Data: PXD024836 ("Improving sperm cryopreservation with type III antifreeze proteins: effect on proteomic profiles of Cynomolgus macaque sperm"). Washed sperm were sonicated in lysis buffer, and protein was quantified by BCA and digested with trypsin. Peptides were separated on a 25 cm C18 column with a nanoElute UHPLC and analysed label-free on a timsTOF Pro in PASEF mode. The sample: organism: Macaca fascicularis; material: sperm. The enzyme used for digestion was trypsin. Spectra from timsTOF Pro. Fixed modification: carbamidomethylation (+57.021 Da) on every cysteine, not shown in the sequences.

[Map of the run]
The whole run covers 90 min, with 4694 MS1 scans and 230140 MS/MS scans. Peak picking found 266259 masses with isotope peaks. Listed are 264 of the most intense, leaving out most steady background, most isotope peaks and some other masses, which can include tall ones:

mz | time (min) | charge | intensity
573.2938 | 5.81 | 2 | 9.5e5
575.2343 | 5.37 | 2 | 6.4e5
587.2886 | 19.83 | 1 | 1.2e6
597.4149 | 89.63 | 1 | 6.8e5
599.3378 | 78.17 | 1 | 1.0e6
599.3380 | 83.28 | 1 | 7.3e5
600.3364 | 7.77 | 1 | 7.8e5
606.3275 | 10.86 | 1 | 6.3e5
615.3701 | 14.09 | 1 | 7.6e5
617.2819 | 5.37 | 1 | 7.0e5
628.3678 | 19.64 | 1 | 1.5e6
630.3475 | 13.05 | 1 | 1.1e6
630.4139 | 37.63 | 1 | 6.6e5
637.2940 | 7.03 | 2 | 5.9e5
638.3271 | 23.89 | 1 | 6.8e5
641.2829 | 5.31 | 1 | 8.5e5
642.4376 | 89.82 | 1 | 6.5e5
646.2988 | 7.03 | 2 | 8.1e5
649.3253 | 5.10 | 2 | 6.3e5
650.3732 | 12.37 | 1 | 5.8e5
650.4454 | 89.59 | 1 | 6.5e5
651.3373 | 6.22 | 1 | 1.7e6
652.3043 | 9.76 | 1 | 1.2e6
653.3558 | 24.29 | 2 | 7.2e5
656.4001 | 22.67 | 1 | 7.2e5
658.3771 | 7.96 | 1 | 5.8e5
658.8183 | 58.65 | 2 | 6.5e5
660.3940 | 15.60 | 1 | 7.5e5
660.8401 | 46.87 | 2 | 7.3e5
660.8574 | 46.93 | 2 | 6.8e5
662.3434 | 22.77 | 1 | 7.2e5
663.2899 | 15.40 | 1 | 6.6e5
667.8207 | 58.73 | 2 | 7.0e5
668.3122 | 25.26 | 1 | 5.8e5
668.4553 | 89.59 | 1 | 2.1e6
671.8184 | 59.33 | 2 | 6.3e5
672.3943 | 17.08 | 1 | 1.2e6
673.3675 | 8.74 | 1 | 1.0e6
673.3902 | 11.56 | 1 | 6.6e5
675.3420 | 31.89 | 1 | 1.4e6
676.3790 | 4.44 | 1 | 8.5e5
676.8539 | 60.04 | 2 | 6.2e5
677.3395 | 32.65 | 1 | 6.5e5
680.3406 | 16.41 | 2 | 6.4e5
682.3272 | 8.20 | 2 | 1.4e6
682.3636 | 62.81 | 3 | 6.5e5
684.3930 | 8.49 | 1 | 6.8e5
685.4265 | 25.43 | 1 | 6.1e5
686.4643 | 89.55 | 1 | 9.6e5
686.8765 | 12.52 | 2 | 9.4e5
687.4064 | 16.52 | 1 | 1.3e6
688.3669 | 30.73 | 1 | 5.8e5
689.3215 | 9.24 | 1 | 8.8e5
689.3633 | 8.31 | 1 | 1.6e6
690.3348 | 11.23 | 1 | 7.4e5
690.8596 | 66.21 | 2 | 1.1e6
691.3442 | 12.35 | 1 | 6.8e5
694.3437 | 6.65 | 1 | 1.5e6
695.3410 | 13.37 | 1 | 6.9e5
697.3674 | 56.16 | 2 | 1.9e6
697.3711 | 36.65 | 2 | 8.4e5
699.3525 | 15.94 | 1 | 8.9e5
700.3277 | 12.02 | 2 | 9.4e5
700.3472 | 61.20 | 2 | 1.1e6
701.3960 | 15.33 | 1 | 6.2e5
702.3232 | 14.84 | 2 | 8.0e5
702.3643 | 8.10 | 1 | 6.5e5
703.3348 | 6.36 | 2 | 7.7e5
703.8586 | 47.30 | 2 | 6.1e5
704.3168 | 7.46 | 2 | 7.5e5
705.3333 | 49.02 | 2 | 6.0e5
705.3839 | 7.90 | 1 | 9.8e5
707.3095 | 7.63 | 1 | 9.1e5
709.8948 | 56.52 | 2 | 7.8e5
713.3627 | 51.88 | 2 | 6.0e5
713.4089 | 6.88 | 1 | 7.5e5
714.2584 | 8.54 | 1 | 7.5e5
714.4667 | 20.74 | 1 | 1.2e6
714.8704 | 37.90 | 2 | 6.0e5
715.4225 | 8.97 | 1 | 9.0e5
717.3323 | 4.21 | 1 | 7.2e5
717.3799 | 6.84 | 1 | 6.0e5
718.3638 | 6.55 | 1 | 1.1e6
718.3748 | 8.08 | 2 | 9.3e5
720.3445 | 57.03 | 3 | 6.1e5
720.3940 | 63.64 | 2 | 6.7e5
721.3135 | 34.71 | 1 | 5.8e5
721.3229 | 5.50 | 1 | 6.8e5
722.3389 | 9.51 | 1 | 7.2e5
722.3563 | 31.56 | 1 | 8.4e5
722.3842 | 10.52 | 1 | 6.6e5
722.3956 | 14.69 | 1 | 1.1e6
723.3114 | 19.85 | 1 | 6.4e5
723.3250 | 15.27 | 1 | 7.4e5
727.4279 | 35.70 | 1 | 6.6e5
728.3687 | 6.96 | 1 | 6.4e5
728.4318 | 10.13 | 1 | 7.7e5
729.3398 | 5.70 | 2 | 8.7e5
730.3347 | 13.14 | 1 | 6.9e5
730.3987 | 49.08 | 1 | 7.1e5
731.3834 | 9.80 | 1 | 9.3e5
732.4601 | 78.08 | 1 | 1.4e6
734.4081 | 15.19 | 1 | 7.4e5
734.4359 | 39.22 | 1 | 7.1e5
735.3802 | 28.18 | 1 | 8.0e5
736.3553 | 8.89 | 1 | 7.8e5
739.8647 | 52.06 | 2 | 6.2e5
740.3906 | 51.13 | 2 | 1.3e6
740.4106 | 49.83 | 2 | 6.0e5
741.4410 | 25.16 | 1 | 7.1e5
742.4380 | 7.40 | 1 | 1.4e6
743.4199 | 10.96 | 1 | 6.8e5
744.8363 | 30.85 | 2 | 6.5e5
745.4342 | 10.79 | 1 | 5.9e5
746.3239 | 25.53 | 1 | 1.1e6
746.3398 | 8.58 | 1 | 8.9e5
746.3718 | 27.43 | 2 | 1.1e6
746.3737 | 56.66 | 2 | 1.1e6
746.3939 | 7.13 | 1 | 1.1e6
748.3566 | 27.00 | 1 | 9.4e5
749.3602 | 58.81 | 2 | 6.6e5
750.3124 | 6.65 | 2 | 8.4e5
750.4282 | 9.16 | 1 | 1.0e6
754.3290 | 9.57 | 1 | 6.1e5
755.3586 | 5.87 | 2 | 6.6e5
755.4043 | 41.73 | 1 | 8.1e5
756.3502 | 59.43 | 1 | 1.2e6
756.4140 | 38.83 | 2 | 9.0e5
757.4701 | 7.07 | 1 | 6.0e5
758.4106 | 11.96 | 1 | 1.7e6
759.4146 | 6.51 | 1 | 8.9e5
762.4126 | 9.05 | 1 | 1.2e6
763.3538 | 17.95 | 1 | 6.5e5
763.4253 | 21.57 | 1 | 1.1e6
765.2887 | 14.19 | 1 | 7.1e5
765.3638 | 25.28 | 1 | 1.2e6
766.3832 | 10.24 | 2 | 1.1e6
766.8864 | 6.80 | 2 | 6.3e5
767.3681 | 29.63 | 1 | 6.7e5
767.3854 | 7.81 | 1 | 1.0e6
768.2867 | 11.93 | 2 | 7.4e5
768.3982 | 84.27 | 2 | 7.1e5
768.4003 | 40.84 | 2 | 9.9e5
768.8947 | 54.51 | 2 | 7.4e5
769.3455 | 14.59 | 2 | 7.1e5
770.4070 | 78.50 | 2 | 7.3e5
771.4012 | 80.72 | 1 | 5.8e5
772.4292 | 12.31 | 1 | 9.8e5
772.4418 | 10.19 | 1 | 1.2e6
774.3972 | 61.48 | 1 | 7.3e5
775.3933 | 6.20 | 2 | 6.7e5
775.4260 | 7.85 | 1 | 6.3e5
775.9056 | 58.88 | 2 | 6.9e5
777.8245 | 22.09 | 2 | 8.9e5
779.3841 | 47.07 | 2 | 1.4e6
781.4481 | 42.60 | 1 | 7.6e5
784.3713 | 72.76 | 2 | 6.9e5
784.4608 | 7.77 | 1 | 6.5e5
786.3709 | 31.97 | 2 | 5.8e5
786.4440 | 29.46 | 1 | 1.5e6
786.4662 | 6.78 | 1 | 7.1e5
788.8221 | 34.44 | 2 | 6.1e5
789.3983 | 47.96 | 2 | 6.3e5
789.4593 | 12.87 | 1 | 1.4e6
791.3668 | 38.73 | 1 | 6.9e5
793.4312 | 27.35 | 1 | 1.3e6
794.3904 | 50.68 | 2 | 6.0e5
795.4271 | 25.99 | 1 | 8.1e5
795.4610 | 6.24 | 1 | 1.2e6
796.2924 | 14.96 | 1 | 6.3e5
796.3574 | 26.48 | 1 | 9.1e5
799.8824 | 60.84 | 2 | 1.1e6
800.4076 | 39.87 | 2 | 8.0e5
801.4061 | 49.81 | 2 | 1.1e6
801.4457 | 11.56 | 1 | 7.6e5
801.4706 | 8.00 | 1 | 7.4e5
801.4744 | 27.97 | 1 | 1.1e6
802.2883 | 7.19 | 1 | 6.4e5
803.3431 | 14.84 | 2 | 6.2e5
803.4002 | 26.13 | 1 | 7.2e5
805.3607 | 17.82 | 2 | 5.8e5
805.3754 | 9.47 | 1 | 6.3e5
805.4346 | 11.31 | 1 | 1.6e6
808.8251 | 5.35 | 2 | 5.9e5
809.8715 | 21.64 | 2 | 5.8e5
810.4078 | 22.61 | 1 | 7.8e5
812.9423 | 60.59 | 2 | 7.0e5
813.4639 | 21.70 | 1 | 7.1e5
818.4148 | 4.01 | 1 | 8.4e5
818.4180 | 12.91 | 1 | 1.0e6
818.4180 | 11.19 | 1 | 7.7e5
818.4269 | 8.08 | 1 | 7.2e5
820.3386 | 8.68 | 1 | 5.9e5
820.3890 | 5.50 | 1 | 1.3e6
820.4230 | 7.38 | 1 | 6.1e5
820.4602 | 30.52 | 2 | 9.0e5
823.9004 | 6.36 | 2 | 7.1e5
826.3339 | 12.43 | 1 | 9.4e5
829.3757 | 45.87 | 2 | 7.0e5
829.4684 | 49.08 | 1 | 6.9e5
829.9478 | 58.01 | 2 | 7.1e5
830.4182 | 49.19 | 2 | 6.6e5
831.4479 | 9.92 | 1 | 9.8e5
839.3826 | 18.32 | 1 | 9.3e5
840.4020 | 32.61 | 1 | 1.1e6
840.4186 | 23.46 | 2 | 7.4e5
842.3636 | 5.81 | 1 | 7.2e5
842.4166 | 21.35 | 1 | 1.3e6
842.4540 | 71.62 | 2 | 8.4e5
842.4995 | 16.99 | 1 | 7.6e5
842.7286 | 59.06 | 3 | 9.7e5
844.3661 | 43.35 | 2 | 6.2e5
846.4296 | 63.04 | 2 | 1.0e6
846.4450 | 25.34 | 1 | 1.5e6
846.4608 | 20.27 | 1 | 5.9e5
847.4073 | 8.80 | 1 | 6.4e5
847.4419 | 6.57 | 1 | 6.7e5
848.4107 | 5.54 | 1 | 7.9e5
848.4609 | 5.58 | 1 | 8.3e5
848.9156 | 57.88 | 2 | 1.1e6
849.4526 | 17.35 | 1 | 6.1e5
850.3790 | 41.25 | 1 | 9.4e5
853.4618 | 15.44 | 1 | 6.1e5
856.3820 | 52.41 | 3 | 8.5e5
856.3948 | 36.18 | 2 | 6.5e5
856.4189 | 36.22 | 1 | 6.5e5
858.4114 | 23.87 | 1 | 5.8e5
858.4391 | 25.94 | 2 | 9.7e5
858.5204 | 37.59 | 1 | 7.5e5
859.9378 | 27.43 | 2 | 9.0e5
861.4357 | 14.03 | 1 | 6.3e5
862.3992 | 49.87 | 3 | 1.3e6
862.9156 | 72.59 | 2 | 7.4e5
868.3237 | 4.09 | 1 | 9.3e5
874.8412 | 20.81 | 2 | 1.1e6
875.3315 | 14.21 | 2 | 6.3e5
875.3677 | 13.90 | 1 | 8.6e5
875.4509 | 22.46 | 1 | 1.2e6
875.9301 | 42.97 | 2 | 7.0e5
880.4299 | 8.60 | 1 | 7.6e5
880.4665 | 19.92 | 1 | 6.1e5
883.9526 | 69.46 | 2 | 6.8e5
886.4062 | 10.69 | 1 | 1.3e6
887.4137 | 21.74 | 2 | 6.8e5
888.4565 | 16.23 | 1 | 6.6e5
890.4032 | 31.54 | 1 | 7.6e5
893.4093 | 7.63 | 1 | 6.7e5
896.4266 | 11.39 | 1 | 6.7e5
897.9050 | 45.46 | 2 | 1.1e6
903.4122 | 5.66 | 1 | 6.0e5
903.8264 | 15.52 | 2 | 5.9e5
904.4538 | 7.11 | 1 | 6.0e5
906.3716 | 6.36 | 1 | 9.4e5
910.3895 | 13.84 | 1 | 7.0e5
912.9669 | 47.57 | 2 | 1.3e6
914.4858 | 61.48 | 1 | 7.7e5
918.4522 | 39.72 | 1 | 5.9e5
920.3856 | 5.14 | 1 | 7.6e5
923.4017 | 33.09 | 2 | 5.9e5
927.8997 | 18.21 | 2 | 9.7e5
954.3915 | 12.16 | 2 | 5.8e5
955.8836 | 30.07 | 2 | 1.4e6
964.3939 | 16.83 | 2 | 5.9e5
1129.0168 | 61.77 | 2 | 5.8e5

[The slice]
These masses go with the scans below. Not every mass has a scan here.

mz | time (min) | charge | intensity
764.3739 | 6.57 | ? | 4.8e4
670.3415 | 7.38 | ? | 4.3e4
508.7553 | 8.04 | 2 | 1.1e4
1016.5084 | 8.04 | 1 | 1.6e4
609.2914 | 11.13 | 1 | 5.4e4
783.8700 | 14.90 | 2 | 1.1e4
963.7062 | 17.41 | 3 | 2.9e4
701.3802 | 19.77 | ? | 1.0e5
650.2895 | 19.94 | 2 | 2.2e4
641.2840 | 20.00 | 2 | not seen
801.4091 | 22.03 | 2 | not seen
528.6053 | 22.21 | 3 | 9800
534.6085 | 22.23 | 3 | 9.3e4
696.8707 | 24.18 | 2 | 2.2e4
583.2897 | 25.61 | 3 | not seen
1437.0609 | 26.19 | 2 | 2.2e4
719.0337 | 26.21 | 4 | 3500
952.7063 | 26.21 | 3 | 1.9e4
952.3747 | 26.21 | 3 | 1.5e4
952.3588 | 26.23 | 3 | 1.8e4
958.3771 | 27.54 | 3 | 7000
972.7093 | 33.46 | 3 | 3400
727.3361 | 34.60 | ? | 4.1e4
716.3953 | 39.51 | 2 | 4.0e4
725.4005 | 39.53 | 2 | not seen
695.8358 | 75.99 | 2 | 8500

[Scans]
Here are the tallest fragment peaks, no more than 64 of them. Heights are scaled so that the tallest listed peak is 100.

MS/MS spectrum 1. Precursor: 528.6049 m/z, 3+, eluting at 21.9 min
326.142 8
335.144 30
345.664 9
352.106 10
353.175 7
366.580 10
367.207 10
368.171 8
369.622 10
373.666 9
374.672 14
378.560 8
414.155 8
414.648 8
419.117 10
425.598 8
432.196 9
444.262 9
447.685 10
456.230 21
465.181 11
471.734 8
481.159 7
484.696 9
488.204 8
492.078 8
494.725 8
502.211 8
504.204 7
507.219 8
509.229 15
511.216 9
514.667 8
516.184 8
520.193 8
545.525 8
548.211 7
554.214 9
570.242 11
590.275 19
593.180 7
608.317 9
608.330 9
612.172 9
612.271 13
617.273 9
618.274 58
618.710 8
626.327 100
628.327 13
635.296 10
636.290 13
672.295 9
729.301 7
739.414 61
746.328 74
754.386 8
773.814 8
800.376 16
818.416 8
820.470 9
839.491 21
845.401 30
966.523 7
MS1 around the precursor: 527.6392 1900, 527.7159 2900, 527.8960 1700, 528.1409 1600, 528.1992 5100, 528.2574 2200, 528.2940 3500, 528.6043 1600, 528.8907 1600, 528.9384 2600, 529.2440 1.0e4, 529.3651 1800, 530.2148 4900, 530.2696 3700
Assigned peaks: 456.230 (y4), 626.327 (y6), 739.414 (y7), 966.523 (y9), 335.144 (b3), 432.196 (b4), 618.274 (b5), 746.328 (b6), 373.666 (b6 2+), 845.401 (b7), 608.317 (b11 2+), 608.330 (y6-H2O), 820.470 (y8-H2O), 729.301 (b6-NH3)
First choice: HS(-18.01)QPWQVLVASHGR
Confidence: high, 85%

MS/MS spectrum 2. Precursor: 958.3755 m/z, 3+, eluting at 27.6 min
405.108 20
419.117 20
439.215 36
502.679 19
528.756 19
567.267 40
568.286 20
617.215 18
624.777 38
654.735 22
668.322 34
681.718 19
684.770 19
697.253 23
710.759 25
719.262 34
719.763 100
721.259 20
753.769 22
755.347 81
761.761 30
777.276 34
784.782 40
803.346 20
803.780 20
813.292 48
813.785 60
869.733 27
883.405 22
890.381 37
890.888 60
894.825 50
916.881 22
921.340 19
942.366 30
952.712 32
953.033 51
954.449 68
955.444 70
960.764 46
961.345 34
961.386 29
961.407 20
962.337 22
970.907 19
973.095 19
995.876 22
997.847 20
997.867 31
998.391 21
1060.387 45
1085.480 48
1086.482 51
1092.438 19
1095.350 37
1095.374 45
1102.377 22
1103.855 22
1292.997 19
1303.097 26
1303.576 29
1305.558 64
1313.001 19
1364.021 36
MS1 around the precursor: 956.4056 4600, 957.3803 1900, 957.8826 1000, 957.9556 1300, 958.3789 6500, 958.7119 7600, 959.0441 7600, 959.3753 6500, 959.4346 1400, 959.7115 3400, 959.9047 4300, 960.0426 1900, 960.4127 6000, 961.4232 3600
Assigned peaks: 439.215 (y3), 567.267 (y4), 668.322 (y5), 755.347 (y6), 883.405 (y7), 954.449 (y8), 1085.480 (y9), 624.777 (y10 2+), 1305.558 (y11), 1095.374 (b9), 719.262 (b13 2+), 784.782 (b14 2+), 813.292 (b15 2+), 894.825 (b16 2+), 995.876 (b18 2+), 1364.021 (b24 2+), 961.386 (y17-NH3 2+), 710.759 (b13-NH3 2+), 952.712 (precursor-NH3 3+), 405.108 (internal EDC), 955.444 (y8 M+1), 1086.482 (y9 M+1)
First choice: GKDTCEEDCPGSTMGYMAQSTQYEK
Confidence: very high, 99%

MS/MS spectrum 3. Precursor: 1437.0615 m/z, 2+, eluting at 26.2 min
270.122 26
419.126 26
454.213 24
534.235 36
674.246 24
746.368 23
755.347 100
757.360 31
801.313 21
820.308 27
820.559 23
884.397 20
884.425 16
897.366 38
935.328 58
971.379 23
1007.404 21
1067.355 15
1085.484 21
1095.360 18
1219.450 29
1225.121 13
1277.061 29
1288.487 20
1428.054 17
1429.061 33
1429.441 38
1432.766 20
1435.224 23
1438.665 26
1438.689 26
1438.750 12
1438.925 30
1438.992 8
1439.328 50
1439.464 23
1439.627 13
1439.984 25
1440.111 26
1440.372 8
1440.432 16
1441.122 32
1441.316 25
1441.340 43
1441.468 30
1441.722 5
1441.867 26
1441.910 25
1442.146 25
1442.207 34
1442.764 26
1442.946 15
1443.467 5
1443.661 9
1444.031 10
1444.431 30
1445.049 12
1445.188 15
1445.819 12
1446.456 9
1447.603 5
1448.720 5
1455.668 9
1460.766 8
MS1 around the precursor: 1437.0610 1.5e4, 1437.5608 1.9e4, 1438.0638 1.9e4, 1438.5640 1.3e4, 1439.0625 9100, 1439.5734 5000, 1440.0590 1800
Same neutral mass as scan 2, at another charge. Shared peaks include scan 2's b9, y6 and y9.
Assigned peaks: 755.347 (y6), 1085.484 (y9), 820.308 (b7), 935.328 (b8), 1095.360 (b9), 674.246 (b6-NH3), 1428.054 (precursor-H2O 2+)
First choice: GKDTCEEDCPGSTMGYMAQSTQYEK
Confidence: low, 60%

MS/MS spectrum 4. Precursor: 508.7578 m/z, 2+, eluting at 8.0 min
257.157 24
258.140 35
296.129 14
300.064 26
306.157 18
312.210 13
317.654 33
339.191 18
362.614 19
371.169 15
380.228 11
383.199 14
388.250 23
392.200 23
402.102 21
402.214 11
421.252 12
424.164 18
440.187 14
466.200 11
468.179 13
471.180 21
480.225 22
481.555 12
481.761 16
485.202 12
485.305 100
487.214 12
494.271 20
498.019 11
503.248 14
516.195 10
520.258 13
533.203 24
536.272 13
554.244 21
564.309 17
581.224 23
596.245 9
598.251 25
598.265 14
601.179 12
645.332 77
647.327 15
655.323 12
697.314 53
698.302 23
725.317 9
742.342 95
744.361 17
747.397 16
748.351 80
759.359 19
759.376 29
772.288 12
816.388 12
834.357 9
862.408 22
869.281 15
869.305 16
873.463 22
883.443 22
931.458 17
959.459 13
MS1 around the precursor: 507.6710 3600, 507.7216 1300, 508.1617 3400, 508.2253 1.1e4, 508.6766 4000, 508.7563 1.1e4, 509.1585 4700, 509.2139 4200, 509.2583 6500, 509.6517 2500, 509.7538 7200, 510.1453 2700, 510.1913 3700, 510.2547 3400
Assigned peaks: 388.250 (y3), 485.305 (y4), 645.332 (y5), 759.376 (y6), 258.140 (b3), 742.342 (b7), 257.157 (y2-H2O), 725.317 (b7-NH3), 371.169 (internal CPI)
First choice: SGINCPIQK
Confidence: high, 85%

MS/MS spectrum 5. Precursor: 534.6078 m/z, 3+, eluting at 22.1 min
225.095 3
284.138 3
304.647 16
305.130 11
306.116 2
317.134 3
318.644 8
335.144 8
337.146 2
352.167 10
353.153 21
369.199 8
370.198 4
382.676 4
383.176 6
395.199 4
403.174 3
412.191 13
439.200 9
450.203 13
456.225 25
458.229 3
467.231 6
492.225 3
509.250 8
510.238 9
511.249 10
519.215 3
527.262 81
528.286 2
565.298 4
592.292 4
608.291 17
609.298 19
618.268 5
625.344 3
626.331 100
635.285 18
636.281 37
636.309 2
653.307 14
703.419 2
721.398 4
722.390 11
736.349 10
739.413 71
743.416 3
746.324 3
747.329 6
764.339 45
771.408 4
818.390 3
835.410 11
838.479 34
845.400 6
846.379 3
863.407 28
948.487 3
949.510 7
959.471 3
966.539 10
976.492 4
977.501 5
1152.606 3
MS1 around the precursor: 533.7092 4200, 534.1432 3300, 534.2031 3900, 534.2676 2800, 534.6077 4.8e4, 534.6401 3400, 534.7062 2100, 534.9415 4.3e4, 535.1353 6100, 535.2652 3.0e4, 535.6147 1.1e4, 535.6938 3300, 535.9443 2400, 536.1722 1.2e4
Compared with scan 1, the neutral mass is about 18.01 Da heavier. Shared peaks include scan 1's y4, y6, y7 and y9. Shifted by that mass, divided by the ion's charge: that scan's b3 to 353.153, b4 to 450.203, b5 to 636.281, b6 to 764.339, b6 2+ to 382.676.
Assigned peaks: 369.199 (y3), 456.225 (y4), 527.262 (y5), 626.331 (y6), 739.413 (y7), 838.479 (y8), 966.539 (y9), 1152.606 (y10), 625.344 (y11 2+), 225.095 (b2), 353.153 (b3), 450.203 (b4), 636.281 (b5), 318.644 (b5 2+), 764.339 (b6), 382.676 (b6 2+), 863.407 (b7), 976.492 (b8), 352.167 (y3-NH3), 439.200 (y4-NH3), 509.250 (y5-H2O), 510.238 (y5-NH3), 609.298 (y6-NH3), 721.398 (y7-H2O), 722.390 (y7-NH3), 949.510 (y9-NH3), 335.144 (b3-H2O), 618.268 (b5-H2O), 746.324 (b6-H2O), 845.400 (b7-H2O), 846.379 (b7-NH3), 959.471 (b8-NH3), 608.291 (a5), 736.349 (a6), 835.410 (a7), 284.138 (internal PW), 395.199 (internal VASH), 412.191 (internal QPW)
First choice: HSQPWQVLVASHGR
Confidence: very high, 99%

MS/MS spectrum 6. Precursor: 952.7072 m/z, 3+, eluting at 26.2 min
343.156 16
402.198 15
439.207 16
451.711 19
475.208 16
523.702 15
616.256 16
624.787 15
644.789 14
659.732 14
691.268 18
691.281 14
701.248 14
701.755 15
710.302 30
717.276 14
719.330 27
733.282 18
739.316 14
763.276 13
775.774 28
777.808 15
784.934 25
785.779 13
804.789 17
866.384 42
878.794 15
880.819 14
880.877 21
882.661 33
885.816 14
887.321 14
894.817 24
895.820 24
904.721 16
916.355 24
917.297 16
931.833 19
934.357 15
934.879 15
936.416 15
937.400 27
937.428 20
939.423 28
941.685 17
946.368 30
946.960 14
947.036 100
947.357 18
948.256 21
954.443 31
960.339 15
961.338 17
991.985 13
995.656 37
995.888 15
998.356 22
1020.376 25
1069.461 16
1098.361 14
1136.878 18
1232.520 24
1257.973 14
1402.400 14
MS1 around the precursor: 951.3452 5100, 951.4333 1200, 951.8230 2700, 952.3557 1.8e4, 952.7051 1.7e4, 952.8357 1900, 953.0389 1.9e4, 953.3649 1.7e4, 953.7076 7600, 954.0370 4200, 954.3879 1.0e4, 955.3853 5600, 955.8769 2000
Assigned peaks: no assignments
First choice: no confident match

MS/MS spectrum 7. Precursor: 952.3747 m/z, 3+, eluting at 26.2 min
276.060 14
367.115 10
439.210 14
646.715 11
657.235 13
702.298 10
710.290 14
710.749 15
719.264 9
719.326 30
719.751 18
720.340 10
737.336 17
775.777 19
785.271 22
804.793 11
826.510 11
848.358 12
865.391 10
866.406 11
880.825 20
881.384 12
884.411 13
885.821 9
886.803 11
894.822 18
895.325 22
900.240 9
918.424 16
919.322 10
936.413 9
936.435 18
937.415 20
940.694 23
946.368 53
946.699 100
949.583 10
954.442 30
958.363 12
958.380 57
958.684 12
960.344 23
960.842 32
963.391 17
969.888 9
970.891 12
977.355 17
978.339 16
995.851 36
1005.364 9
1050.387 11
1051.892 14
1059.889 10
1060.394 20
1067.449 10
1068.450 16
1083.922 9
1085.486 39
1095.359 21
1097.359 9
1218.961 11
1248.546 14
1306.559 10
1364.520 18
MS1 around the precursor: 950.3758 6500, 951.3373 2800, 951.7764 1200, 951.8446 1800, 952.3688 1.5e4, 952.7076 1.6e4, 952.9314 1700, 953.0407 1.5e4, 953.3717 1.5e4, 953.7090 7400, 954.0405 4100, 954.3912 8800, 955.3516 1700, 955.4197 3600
Assigned peaks: no assignments
First choice: no peptide assigned

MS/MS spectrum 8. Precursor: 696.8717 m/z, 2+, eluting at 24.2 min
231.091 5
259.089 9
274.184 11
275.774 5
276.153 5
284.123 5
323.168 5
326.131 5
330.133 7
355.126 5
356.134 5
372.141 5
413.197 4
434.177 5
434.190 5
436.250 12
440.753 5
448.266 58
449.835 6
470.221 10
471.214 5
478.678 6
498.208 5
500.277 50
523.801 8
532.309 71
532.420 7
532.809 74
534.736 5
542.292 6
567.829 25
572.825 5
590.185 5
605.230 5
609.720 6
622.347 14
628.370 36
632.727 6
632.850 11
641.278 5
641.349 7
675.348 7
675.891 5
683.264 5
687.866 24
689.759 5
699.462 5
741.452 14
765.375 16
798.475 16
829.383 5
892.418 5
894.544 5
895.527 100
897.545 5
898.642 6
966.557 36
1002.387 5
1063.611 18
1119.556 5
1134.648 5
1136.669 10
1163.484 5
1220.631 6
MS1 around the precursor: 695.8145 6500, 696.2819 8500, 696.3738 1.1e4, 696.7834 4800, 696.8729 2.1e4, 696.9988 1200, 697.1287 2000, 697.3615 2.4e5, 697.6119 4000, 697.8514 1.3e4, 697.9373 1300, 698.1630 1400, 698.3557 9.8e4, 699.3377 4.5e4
Assigned peaks: 274.184 (y2), 500.277 (y4), 628.370 (y5), 741.452 (y6), 798.475 (y7), 895.527 (y8), 448.266 (y8 2+), 966.557 (y9), 1063.611 (y10), 532.309 (y10 2+), 1134.648 (y11), 567.829 (y11 2+), 259.089 (b2), 498.208 (b5), 765.375 (b8), 1119.556 (b11), 523.801 (y10-NH3 2+), 470.221 (a5), 687.866 (precursor-H2O 2+), 323.168 (internal PAPG), 436.250 (internal PAPGI), 622.347 (internal PGIKPE), 532.809 (y10 2+ M+1)
First choice: EEAPAPGIKPEVR
Confidence: very high, 99%

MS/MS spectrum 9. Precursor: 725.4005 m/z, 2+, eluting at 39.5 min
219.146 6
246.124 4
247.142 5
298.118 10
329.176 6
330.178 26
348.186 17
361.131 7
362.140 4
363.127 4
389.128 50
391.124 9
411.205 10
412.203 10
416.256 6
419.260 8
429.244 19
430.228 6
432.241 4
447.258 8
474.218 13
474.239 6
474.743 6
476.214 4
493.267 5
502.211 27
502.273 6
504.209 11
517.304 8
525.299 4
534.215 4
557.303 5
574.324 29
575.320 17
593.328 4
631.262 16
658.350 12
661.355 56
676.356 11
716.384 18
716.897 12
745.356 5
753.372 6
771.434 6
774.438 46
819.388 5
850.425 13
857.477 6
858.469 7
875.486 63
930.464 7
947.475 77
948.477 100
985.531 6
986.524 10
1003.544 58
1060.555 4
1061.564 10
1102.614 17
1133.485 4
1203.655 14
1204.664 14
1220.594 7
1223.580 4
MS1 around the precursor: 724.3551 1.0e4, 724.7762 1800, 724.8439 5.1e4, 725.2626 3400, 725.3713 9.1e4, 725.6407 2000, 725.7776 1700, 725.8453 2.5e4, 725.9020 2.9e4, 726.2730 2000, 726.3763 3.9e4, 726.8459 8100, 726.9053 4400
Assigned peaks: 416.256 (y4), 517.304 (y5), 574.324 (y6), 661.355 (y7), 774.438 (y8), 875.486 (y9), 1003.544 (y10), 502.273 (y10 2+), 1102.614 (y11), 1203.655 (y12), 247.142 (b2), 348.186 (b3), 447.258 (b4), 575.320 (b5), 676.356 (b6), 857.477 (y9-H2O), 985.531 (y10-H2O), 986.524 (y10-NH3), 493.267 (y10-H2O 2+), 593.328 (y12-H2O 2+), 330.178 (b3-H2O), 429.244 (b4-H2O), 557.303 (b5-H2O), 658.350 (b6-H2O), 771.434 (b7-H2O), 858.469 (b8-H2O), 219.146 (a2), 419.260 (a4), 716.384 (precursor-H2O 2+), 329.176 (internal TVQ), 430.228 (internal TVQT), 1204.664 (y12 M+1)
First choice: FVTVQTISGTGALR
Confidence: very high, 99%

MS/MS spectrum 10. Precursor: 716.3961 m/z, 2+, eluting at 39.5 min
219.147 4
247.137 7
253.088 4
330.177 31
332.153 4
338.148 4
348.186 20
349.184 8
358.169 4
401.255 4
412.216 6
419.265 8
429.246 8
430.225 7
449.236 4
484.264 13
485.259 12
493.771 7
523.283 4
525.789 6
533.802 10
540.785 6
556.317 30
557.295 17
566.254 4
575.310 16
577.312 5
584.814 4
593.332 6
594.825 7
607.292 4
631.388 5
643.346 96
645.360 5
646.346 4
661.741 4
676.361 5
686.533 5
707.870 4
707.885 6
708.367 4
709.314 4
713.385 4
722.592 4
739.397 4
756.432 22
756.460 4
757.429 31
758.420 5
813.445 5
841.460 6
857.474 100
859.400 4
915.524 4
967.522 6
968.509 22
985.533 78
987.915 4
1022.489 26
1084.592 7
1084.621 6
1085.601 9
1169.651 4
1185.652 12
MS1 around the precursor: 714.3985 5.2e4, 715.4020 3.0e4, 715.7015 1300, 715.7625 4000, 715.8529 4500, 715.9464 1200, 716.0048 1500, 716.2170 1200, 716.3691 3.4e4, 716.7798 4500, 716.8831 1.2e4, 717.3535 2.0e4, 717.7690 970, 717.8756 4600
Relative to scan 9, this peptide measures about 18.01 Da lighter. Shared peaks include that scan's b3, b5 and b6. Shifted by that mass: scan 9's y6 to 556.317, y7 to 643.346, y8 to 756.432, y9 to 857.474, y10 to 985.533.
Assigned peaks: 556.317 (y6), 643.346 (y7), 756.432 (y8), 857.474 (y9), 429.246 (y9 2+), 985.533 (y10), 1084.621 (y11), 1185.652 (y12), 593.332 (y12 2+), 348.186 (b3), 575.310 (b5), 676.361 (b6), 739.397 (y8-NH3), 967.522 (y10-H2O), 968.509 (y10-NH3), 484.264 (y10-H2O 2+), 533.802 (y11-H2O 2+), 584.814 (y12-NH3 2+), 330.177 (b3-H2O), 557.295 (b5-H2O), 219.147 (a2), 707.885 (precursor-NH3 2+), 430.225 (internal TVQT)
First choice: FVTVQTISGT(-18.01)GALR
Confidence: moderate, 80%

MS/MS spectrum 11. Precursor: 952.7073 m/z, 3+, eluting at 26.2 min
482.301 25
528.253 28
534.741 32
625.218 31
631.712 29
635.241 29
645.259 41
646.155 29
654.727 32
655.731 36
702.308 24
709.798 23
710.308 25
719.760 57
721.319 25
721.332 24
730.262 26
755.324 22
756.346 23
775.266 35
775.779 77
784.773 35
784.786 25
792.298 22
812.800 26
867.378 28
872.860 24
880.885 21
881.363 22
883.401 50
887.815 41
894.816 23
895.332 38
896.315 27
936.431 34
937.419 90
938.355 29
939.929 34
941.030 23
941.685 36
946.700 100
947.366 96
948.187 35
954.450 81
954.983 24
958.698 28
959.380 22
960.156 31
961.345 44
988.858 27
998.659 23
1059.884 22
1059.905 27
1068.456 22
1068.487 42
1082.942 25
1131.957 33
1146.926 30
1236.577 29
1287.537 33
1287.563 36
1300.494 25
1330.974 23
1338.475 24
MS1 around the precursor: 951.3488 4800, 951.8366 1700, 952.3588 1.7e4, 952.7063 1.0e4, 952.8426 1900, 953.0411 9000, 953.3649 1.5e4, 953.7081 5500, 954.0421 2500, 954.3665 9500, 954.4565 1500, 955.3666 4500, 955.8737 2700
Assigned peaks: no assignments
First choice: none found

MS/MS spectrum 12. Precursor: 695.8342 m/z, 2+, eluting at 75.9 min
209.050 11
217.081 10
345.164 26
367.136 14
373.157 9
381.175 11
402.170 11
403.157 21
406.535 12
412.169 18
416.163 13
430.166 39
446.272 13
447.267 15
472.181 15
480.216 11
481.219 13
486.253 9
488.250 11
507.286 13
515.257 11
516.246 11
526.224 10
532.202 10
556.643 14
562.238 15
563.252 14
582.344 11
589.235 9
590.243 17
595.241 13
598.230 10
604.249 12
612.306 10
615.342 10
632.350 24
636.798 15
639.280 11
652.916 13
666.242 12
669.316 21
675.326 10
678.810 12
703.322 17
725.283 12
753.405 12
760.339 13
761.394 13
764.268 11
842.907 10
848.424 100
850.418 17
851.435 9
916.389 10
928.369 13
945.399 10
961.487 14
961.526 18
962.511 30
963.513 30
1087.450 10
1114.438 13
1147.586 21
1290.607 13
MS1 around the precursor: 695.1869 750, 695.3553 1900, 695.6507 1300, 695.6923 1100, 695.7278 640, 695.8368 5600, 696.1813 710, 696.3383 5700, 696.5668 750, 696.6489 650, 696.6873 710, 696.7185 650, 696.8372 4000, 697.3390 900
Assigned peaks: 446.272 (y3), 632.350 (y4), 761.394 (y5), 848.424 (y6), 1147.586 (y8), 430.166 (b3), 945.399 (b7), 526.224 (b4-NH3), 928.369 (b7-NH3), 1114.438 (b8-NH3), 402.170 (a3), 403.157 (internal SEW), 589.235 (internal SEWW)
First choice: ENWLSEWWLK
Confidence: very high, 99%

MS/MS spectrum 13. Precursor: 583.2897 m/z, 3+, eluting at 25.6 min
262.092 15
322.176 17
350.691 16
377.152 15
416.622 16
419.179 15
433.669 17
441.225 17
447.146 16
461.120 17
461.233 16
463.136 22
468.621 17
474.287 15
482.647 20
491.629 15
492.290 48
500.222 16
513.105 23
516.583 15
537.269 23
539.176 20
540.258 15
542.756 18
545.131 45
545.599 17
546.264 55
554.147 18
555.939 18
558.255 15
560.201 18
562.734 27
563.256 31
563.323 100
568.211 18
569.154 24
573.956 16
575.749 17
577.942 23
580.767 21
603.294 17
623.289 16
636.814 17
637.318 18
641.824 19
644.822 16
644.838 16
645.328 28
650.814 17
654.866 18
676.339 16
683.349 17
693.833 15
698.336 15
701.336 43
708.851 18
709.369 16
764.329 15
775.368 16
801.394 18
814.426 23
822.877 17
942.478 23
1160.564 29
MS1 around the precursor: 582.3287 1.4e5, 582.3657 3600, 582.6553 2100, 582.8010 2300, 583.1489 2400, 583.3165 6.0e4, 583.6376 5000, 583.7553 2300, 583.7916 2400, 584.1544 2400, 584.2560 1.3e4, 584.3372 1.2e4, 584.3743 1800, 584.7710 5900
Assigned peaks: 492.290 (y4), 563.323 (y5), 350.691 (y6 2+), 814.426 (y7), 942.478 (y8), 537.269 (y9 2+), 1160.564 (y10), 644.838 (y11 2+), 708.851 (y12 2+), 516.583 (y13 3+), 545.599 (y14 3+), 683.349 (y6-NH3)
First choice: LSMQKSMQNHAAVFR
Confidence: very high, 99%

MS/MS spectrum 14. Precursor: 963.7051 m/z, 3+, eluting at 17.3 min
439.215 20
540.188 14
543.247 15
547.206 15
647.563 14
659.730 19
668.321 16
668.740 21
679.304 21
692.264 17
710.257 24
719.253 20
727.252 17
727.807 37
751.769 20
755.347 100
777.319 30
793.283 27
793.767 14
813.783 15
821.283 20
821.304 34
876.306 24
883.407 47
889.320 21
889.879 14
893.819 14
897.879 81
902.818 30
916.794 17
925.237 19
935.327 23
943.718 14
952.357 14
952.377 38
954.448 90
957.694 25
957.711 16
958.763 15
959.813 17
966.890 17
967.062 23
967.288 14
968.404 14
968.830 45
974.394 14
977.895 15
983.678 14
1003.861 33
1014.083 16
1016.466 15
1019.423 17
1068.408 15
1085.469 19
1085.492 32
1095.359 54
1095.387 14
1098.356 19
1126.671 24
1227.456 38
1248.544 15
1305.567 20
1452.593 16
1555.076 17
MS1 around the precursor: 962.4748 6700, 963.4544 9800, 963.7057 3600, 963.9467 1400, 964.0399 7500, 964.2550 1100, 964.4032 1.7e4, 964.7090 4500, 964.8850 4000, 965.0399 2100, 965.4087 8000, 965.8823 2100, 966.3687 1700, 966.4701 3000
Compared with scan 2, the neutral mass is about 15.99 Da heavier. The peaks in common include that scan's b13 2+, y3, y5, y6, y7, y8, y9 and y11. Moved by the same mass, divided by the ion's charge: scan 2's b15 2+ to 821.304, b16 2+ to 902.818, b18 2+ to 1003.861.
Assigned peaks: 439.215 (y3), 668.321 (y5), 755.347 (y6), 883.407 (y7), 954.448 (y8), 1085.492 (y9), 543.247 (y9 2+), 1248.544 (y10), 1305.567 (y11), 1452.593 (y12), 777.319 (y13 2+), 897.879 (y16 2+), 977.895 (y17 2+), 935.327 (b8), 1095.359 (b9), 668.740 (b12 2+), 719.253 (b13 2+), 821.304 (b15 2+), 902.818 (b16 2+), 1003.861 (b18 2+), 659.730 (b12-H2O 2+), 710.257 (b13-H2O 2+), 893.819 (b16-H2O 2+), 959.813 (b17-NH3 2+), 957.711 (precursor-H2O 3+)
First choice: GKDTCEEDCPGSTM(+15.99)GYMAQSTQYEK
Confidence: very high, 99%

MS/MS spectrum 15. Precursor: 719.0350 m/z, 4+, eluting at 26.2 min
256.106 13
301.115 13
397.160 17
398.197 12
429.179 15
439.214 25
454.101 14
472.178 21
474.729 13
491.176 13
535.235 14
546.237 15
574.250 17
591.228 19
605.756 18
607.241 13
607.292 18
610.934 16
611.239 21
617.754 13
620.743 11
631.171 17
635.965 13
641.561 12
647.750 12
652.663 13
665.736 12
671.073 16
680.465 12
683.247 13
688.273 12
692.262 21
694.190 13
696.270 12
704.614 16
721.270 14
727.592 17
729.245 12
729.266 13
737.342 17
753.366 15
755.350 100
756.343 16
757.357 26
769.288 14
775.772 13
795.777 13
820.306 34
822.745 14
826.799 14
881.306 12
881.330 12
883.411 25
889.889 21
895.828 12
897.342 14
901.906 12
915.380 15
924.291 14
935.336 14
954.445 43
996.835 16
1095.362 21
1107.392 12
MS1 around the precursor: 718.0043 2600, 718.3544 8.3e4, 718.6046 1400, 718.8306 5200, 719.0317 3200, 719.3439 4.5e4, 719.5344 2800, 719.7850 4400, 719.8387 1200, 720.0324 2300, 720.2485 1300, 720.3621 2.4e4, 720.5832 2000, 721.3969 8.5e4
The same neutral mass as scan 2, at another charge. Shared peaks include that scan's b9, y3, y6, y7 and y8.
Assigned peaks: 439.214 (y3), 755.350 (y6), 883.411 (y7), 954.445 (y8), 889.889 (y16 2+), 820.306 (b7), 935.336 (b8), 1095.362 (b9), 737.342 (y6-H2O), 775.772 (b14-H2O 2+)
First choice: GKDTCEEDCPGSTMGYMAQSTQYEK
Confidence: high, 90%

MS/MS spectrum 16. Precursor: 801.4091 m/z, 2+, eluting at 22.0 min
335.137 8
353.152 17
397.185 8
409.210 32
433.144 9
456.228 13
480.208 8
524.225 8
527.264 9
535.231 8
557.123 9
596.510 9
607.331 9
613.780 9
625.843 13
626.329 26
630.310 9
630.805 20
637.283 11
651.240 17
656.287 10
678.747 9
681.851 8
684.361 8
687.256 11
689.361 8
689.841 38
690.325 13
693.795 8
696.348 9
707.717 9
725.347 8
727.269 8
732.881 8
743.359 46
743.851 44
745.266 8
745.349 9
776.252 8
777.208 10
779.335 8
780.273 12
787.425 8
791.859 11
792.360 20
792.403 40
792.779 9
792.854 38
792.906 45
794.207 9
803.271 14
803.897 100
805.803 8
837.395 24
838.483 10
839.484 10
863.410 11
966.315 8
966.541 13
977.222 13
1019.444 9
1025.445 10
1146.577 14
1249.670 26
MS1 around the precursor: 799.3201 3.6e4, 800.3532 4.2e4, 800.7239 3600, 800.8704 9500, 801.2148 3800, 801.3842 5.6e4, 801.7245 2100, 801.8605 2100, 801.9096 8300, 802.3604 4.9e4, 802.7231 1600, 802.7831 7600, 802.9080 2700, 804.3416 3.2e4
Same neutral mass as scan 5, at another charge and at about the same time. Recurring here: that scan's b3, b7, y4, y5, y6, y8 and y9.
Assigned peaks: 456.228 (y4), 527.264 (y5), 626.329 (y6), 838.483 (y8), 966.541 (y9), 1249.670 (y11), 689.361 (y12 2+), 732.881 (y13 2+), 353.152 (b3), 863.410 (b7), 792.403 (precursor-H2O 2+), 792.906 (precursor-NH3 2+), 839.484 (y8 M+1)
First choice: HSQPWQVLVASHGR
Confidence: very high, 99%

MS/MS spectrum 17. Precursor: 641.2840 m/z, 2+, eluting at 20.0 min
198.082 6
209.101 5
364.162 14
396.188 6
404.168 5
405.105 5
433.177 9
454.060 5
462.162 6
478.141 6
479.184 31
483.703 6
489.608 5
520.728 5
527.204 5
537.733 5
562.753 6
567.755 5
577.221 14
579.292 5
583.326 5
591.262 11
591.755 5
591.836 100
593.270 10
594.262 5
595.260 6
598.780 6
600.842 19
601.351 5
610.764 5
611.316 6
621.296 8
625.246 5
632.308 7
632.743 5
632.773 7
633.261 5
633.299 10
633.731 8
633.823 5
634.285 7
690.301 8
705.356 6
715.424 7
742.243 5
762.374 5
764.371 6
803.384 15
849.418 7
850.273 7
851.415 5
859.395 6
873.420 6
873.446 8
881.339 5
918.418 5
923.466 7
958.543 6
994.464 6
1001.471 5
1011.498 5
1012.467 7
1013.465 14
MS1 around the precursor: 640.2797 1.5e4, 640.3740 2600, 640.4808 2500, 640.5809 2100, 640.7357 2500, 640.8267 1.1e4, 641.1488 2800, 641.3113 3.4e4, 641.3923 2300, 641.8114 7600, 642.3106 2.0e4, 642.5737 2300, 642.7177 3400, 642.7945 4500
Assigned peaks: 364.162 (y3), 479.184 (y4), 705.356 (y6), 762.374 (y7), 849.418 (y8), 1012.467 (y9), 433.177 (b4), 577.221 (b6), 690.301 (b7), 803.384 (b8), 918.418 (b9), 462.162 (y4-NH3), 994.464 (y9-H2O), 562.753 (y10-NH3 2+), 591.262 (y11-NH3 2+), 632.773 (precursor-NH3 2+)
First choice: T(-18.01)GEYSGIIDCGK
Confidence: low, 60%
Not ruled out: TGE(-18.01)YSGIIDCGK [very low, 25%]
Same sequence; the site is what is uncertain.

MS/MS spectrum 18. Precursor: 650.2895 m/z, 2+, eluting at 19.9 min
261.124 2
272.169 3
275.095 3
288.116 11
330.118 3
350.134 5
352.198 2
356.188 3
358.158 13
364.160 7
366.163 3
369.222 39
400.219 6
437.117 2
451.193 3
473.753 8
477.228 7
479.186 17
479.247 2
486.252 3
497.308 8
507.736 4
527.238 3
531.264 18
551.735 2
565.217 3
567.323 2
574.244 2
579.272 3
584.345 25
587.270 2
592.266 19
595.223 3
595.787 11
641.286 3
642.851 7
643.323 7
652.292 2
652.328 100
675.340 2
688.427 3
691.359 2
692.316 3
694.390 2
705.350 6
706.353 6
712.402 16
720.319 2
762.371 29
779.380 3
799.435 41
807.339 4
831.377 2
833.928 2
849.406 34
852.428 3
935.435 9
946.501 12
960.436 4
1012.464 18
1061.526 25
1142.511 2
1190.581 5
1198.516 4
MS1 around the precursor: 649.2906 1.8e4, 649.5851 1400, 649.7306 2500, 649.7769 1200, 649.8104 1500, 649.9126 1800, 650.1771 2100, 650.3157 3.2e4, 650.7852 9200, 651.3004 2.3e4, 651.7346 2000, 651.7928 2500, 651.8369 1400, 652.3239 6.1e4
Assigned peaks: 364.160 (y3), 479.186 (y4), 592.266 (y5), 705.350 (y6), 762.371 (y7), 849.406 (y8), 1012.464 (y9), 1198.516 (y11), 288.116 (b3), 595.223 (b6), 641.286 (precursor-H2O 2+)
First choice: TGEYSGIIDCGK
Confidence: very high, 99%

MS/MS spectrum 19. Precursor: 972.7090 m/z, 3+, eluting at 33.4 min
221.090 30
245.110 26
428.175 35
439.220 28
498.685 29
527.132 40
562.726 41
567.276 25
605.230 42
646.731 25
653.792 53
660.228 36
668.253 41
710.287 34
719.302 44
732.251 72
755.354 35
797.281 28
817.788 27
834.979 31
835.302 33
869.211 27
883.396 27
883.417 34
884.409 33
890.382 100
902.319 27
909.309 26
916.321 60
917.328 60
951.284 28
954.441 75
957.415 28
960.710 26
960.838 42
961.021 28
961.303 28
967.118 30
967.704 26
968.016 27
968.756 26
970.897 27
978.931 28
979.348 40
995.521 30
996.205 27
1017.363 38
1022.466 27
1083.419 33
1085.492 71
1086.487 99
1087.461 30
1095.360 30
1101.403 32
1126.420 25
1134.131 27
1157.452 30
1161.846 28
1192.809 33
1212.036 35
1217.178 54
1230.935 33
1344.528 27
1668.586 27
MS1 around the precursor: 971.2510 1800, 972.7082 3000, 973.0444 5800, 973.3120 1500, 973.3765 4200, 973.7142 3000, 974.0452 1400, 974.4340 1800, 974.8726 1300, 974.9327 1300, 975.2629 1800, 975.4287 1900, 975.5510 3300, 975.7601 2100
Assigned peaks: 439.220 (y3), 567.276 (y4), 755.354 (y6), 883.417 (y7), 954.441 (y8), 1085.492 (y9), 1344.528 (y23 2+), 605.230 (b5), 646.731 (b11 2+), 1668.586 (b15), 916.321 (b16 2+), 1017.363 (b18 2+), 710.287 (y12-NH3 2+), 1083.419 (y19-NH3 2+), 428.175 (b4-NH3), 961.303 (b8-NH3), 732.251 (b13-NH3 2+), 797.281 (b14-H2O 2+), 1230.935 (b22-NH3 2+)
First choice: GK(+43.01)DTCEEDCPGSTMGYMAQSTQYEK
Confidence: very low, 20%
Not ruled out: (+43.01)-GKDTCEEDCPGSTMGYMAQSTQYEK [very low, 10%]
Same sequence; the site is what is uncertain.

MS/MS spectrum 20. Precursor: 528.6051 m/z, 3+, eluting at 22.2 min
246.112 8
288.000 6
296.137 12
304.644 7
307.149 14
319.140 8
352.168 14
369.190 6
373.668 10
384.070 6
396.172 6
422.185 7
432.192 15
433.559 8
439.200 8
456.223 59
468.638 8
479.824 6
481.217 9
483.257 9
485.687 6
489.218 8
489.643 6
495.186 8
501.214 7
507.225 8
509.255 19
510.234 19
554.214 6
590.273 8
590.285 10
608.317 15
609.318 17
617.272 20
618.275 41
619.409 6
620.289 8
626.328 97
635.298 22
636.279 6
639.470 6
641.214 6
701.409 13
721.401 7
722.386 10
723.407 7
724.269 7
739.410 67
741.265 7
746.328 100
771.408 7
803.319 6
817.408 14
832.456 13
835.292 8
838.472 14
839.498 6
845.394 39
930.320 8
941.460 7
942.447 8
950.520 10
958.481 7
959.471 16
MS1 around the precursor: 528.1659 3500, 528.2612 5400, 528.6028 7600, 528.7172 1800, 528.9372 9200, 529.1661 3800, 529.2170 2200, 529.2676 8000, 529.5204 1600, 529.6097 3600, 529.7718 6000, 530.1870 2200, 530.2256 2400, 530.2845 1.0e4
Same precursor as scan 1 and at about the same time. Recurring here: that scan's b5, b6, b6 2+, b7, b11 2+, y4, y6 and y7.
Assigned peaks: 369.190 (y3), 456.223 (y4), 626.328 (y6), 739.410 (y7), 838.472 (y8), 432.192 (b4), 618.275 (b5), 746.328 (b6), 373.668 (b6 2+), 845.394 (b7), 958.481 (b8), 608.317 (b11 2+), 352.168 (y3-NH3), 439.200 (y4-NH3), 509.255 (y5-H2O), 510.234 (y5-NH3), 721.401 (y7-H2O), 722.386 (y7-NH3), 941.460 (b8-NH3), 307.149 (a3), 590.273 (a5), 481.217 (internal S(-18.01)QPW), 723.407 (internal PWQVLV)
First choice: HS(-18.01)QPWQVLVASHGR
Confidence: moderate, 80%

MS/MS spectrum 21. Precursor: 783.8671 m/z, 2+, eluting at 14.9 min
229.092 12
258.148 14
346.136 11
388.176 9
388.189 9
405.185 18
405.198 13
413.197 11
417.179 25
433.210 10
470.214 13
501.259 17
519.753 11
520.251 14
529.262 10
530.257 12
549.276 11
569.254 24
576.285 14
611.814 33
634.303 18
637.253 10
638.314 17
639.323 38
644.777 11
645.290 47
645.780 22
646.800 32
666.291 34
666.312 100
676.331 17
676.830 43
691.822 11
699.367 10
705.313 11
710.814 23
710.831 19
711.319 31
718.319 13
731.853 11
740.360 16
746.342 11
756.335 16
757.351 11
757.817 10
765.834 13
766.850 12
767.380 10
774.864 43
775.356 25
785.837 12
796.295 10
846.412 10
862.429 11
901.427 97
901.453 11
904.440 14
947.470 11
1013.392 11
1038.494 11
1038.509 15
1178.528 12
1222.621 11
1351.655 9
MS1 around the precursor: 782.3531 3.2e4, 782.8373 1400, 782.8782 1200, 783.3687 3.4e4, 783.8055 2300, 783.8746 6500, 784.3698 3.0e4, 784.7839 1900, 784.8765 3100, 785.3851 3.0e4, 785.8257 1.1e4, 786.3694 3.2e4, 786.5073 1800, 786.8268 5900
Assigned peaks: 405.198 (y3), 705.313 (y5), 901.453 (y7), 1038.494 (y8), 519.753 (y8 2+), 576.285 (y9 2+), 1222.621 (y10), 611.814 (y10 2+), 1351.655 (y11), 676.331 (y11 2+), 740.360 (y12 2+), 529.262 (b5), 666.312 (b6), 862.429 (b8), 710.831 (b12 2+), 258.148 (y2-H2O), 388.176 (y3-NH3), 731.853 (y12-NH3 2+), 746.342 (b7-NH3), 774.864 (precursor-H2O 2+), 775.356 (precursor-NH3 2+), 520.251 (y8 2+ M+1)
First choice: SQEALHPVHYEEK
Confidence: very high, 99%

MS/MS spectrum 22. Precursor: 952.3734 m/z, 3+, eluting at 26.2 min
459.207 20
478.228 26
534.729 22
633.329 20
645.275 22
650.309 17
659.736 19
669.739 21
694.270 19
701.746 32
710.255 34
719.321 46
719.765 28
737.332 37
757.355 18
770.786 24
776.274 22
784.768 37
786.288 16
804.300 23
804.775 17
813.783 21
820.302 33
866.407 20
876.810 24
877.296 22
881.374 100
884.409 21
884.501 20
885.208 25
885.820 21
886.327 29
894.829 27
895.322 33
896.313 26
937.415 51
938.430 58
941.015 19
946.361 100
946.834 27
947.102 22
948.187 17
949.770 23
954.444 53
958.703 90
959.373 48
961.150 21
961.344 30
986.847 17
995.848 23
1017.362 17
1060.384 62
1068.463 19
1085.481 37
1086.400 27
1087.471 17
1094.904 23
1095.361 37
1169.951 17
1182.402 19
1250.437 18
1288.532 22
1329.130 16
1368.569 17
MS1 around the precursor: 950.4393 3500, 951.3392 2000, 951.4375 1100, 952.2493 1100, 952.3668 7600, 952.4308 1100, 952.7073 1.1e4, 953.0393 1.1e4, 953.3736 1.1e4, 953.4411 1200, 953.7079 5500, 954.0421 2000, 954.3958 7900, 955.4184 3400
Assigned peaks: 954.444 (y8), 1085.481 (y9), 820.302 (b7), 1095.361 (b9), 659.736 (b12 2+), 710.255 (b13 2+), 804.300 (b15 2+), 885.820 (b16 2+), 986.847 (b18 2+), 650.309 (y5-H2O), 737.332 (y6-H2O), 937.415 (y8-NH3), 1068.463 (y9-NH3), 534.729 (y9-NH3 2+), 1288.532 (y11-NH3), 701.746 (b13-NH3 2+), 876.810 (b16-H2O 2+), 877.296 (b16-NH3 2+), 946.361 (precursor-H2O 3+), 886.327 (b16 2+ M+1)
First choice: GKDTCEEDCPGS(-18.01)TMGYMAQSTQYEK
Confidence: very low, 25%
Not ruled out: GKDTCEEDCPGST(-18.01)MGYMAQSTQYEK [very low, 15%]
Same sequence; the site is what is uncertain.

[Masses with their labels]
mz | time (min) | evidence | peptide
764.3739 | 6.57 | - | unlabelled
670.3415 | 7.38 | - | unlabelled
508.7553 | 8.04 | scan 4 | SGINCPIQK
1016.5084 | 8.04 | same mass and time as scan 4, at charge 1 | SGINCPIQK
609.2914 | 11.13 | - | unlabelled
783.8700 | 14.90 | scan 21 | SQEALHPVHYEEK
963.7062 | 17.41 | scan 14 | GKDTCEEDCPGSTM(+15.99)GYMAQSTQYEK
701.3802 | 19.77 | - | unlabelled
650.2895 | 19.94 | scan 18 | TGEYSGIIDCGK
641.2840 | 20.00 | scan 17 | T(-18.01)GEYSGIIDCGK (site uncertain)
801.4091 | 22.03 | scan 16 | HSQPWQVLVASHGR
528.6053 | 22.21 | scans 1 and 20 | HS(-18.01)QPWQVLVASHGR
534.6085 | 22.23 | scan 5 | HSQPWQVLVASHGR
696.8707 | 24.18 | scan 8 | EEAPAPGIKPEVR
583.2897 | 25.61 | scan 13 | LSMQKSMQNHAAVFR
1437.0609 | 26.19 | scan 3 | GKDTCEEDCPGSTMGYMAQSTQYEK (uncertain)
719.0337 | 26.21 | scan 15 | GKDTCEEDCPGSTMGYMAQSTQYEK
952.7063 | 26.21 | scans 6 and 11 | unlabelled
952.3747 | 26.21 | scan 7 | unlabelled
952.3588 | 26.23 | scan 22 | GKDTCEEDCPGS(-18.01)TMGYMAQSTQYEK (only a guess)
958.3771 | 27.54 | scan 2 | GKDTCEEDCPGSTMGYMAQSTQYEK
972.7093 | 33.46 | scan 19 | GK(+43.01)DTCEEDCPGSTMGYMAQSTQYEK (only a guess)
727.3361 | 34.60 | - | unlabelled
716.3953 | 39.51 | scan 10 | FVTVQTISGT(-18.01)GALR (uncertain)
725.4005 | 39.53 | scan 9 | FVTVQTISGTGALR
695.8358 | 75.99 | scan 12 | ENWLSEWWLK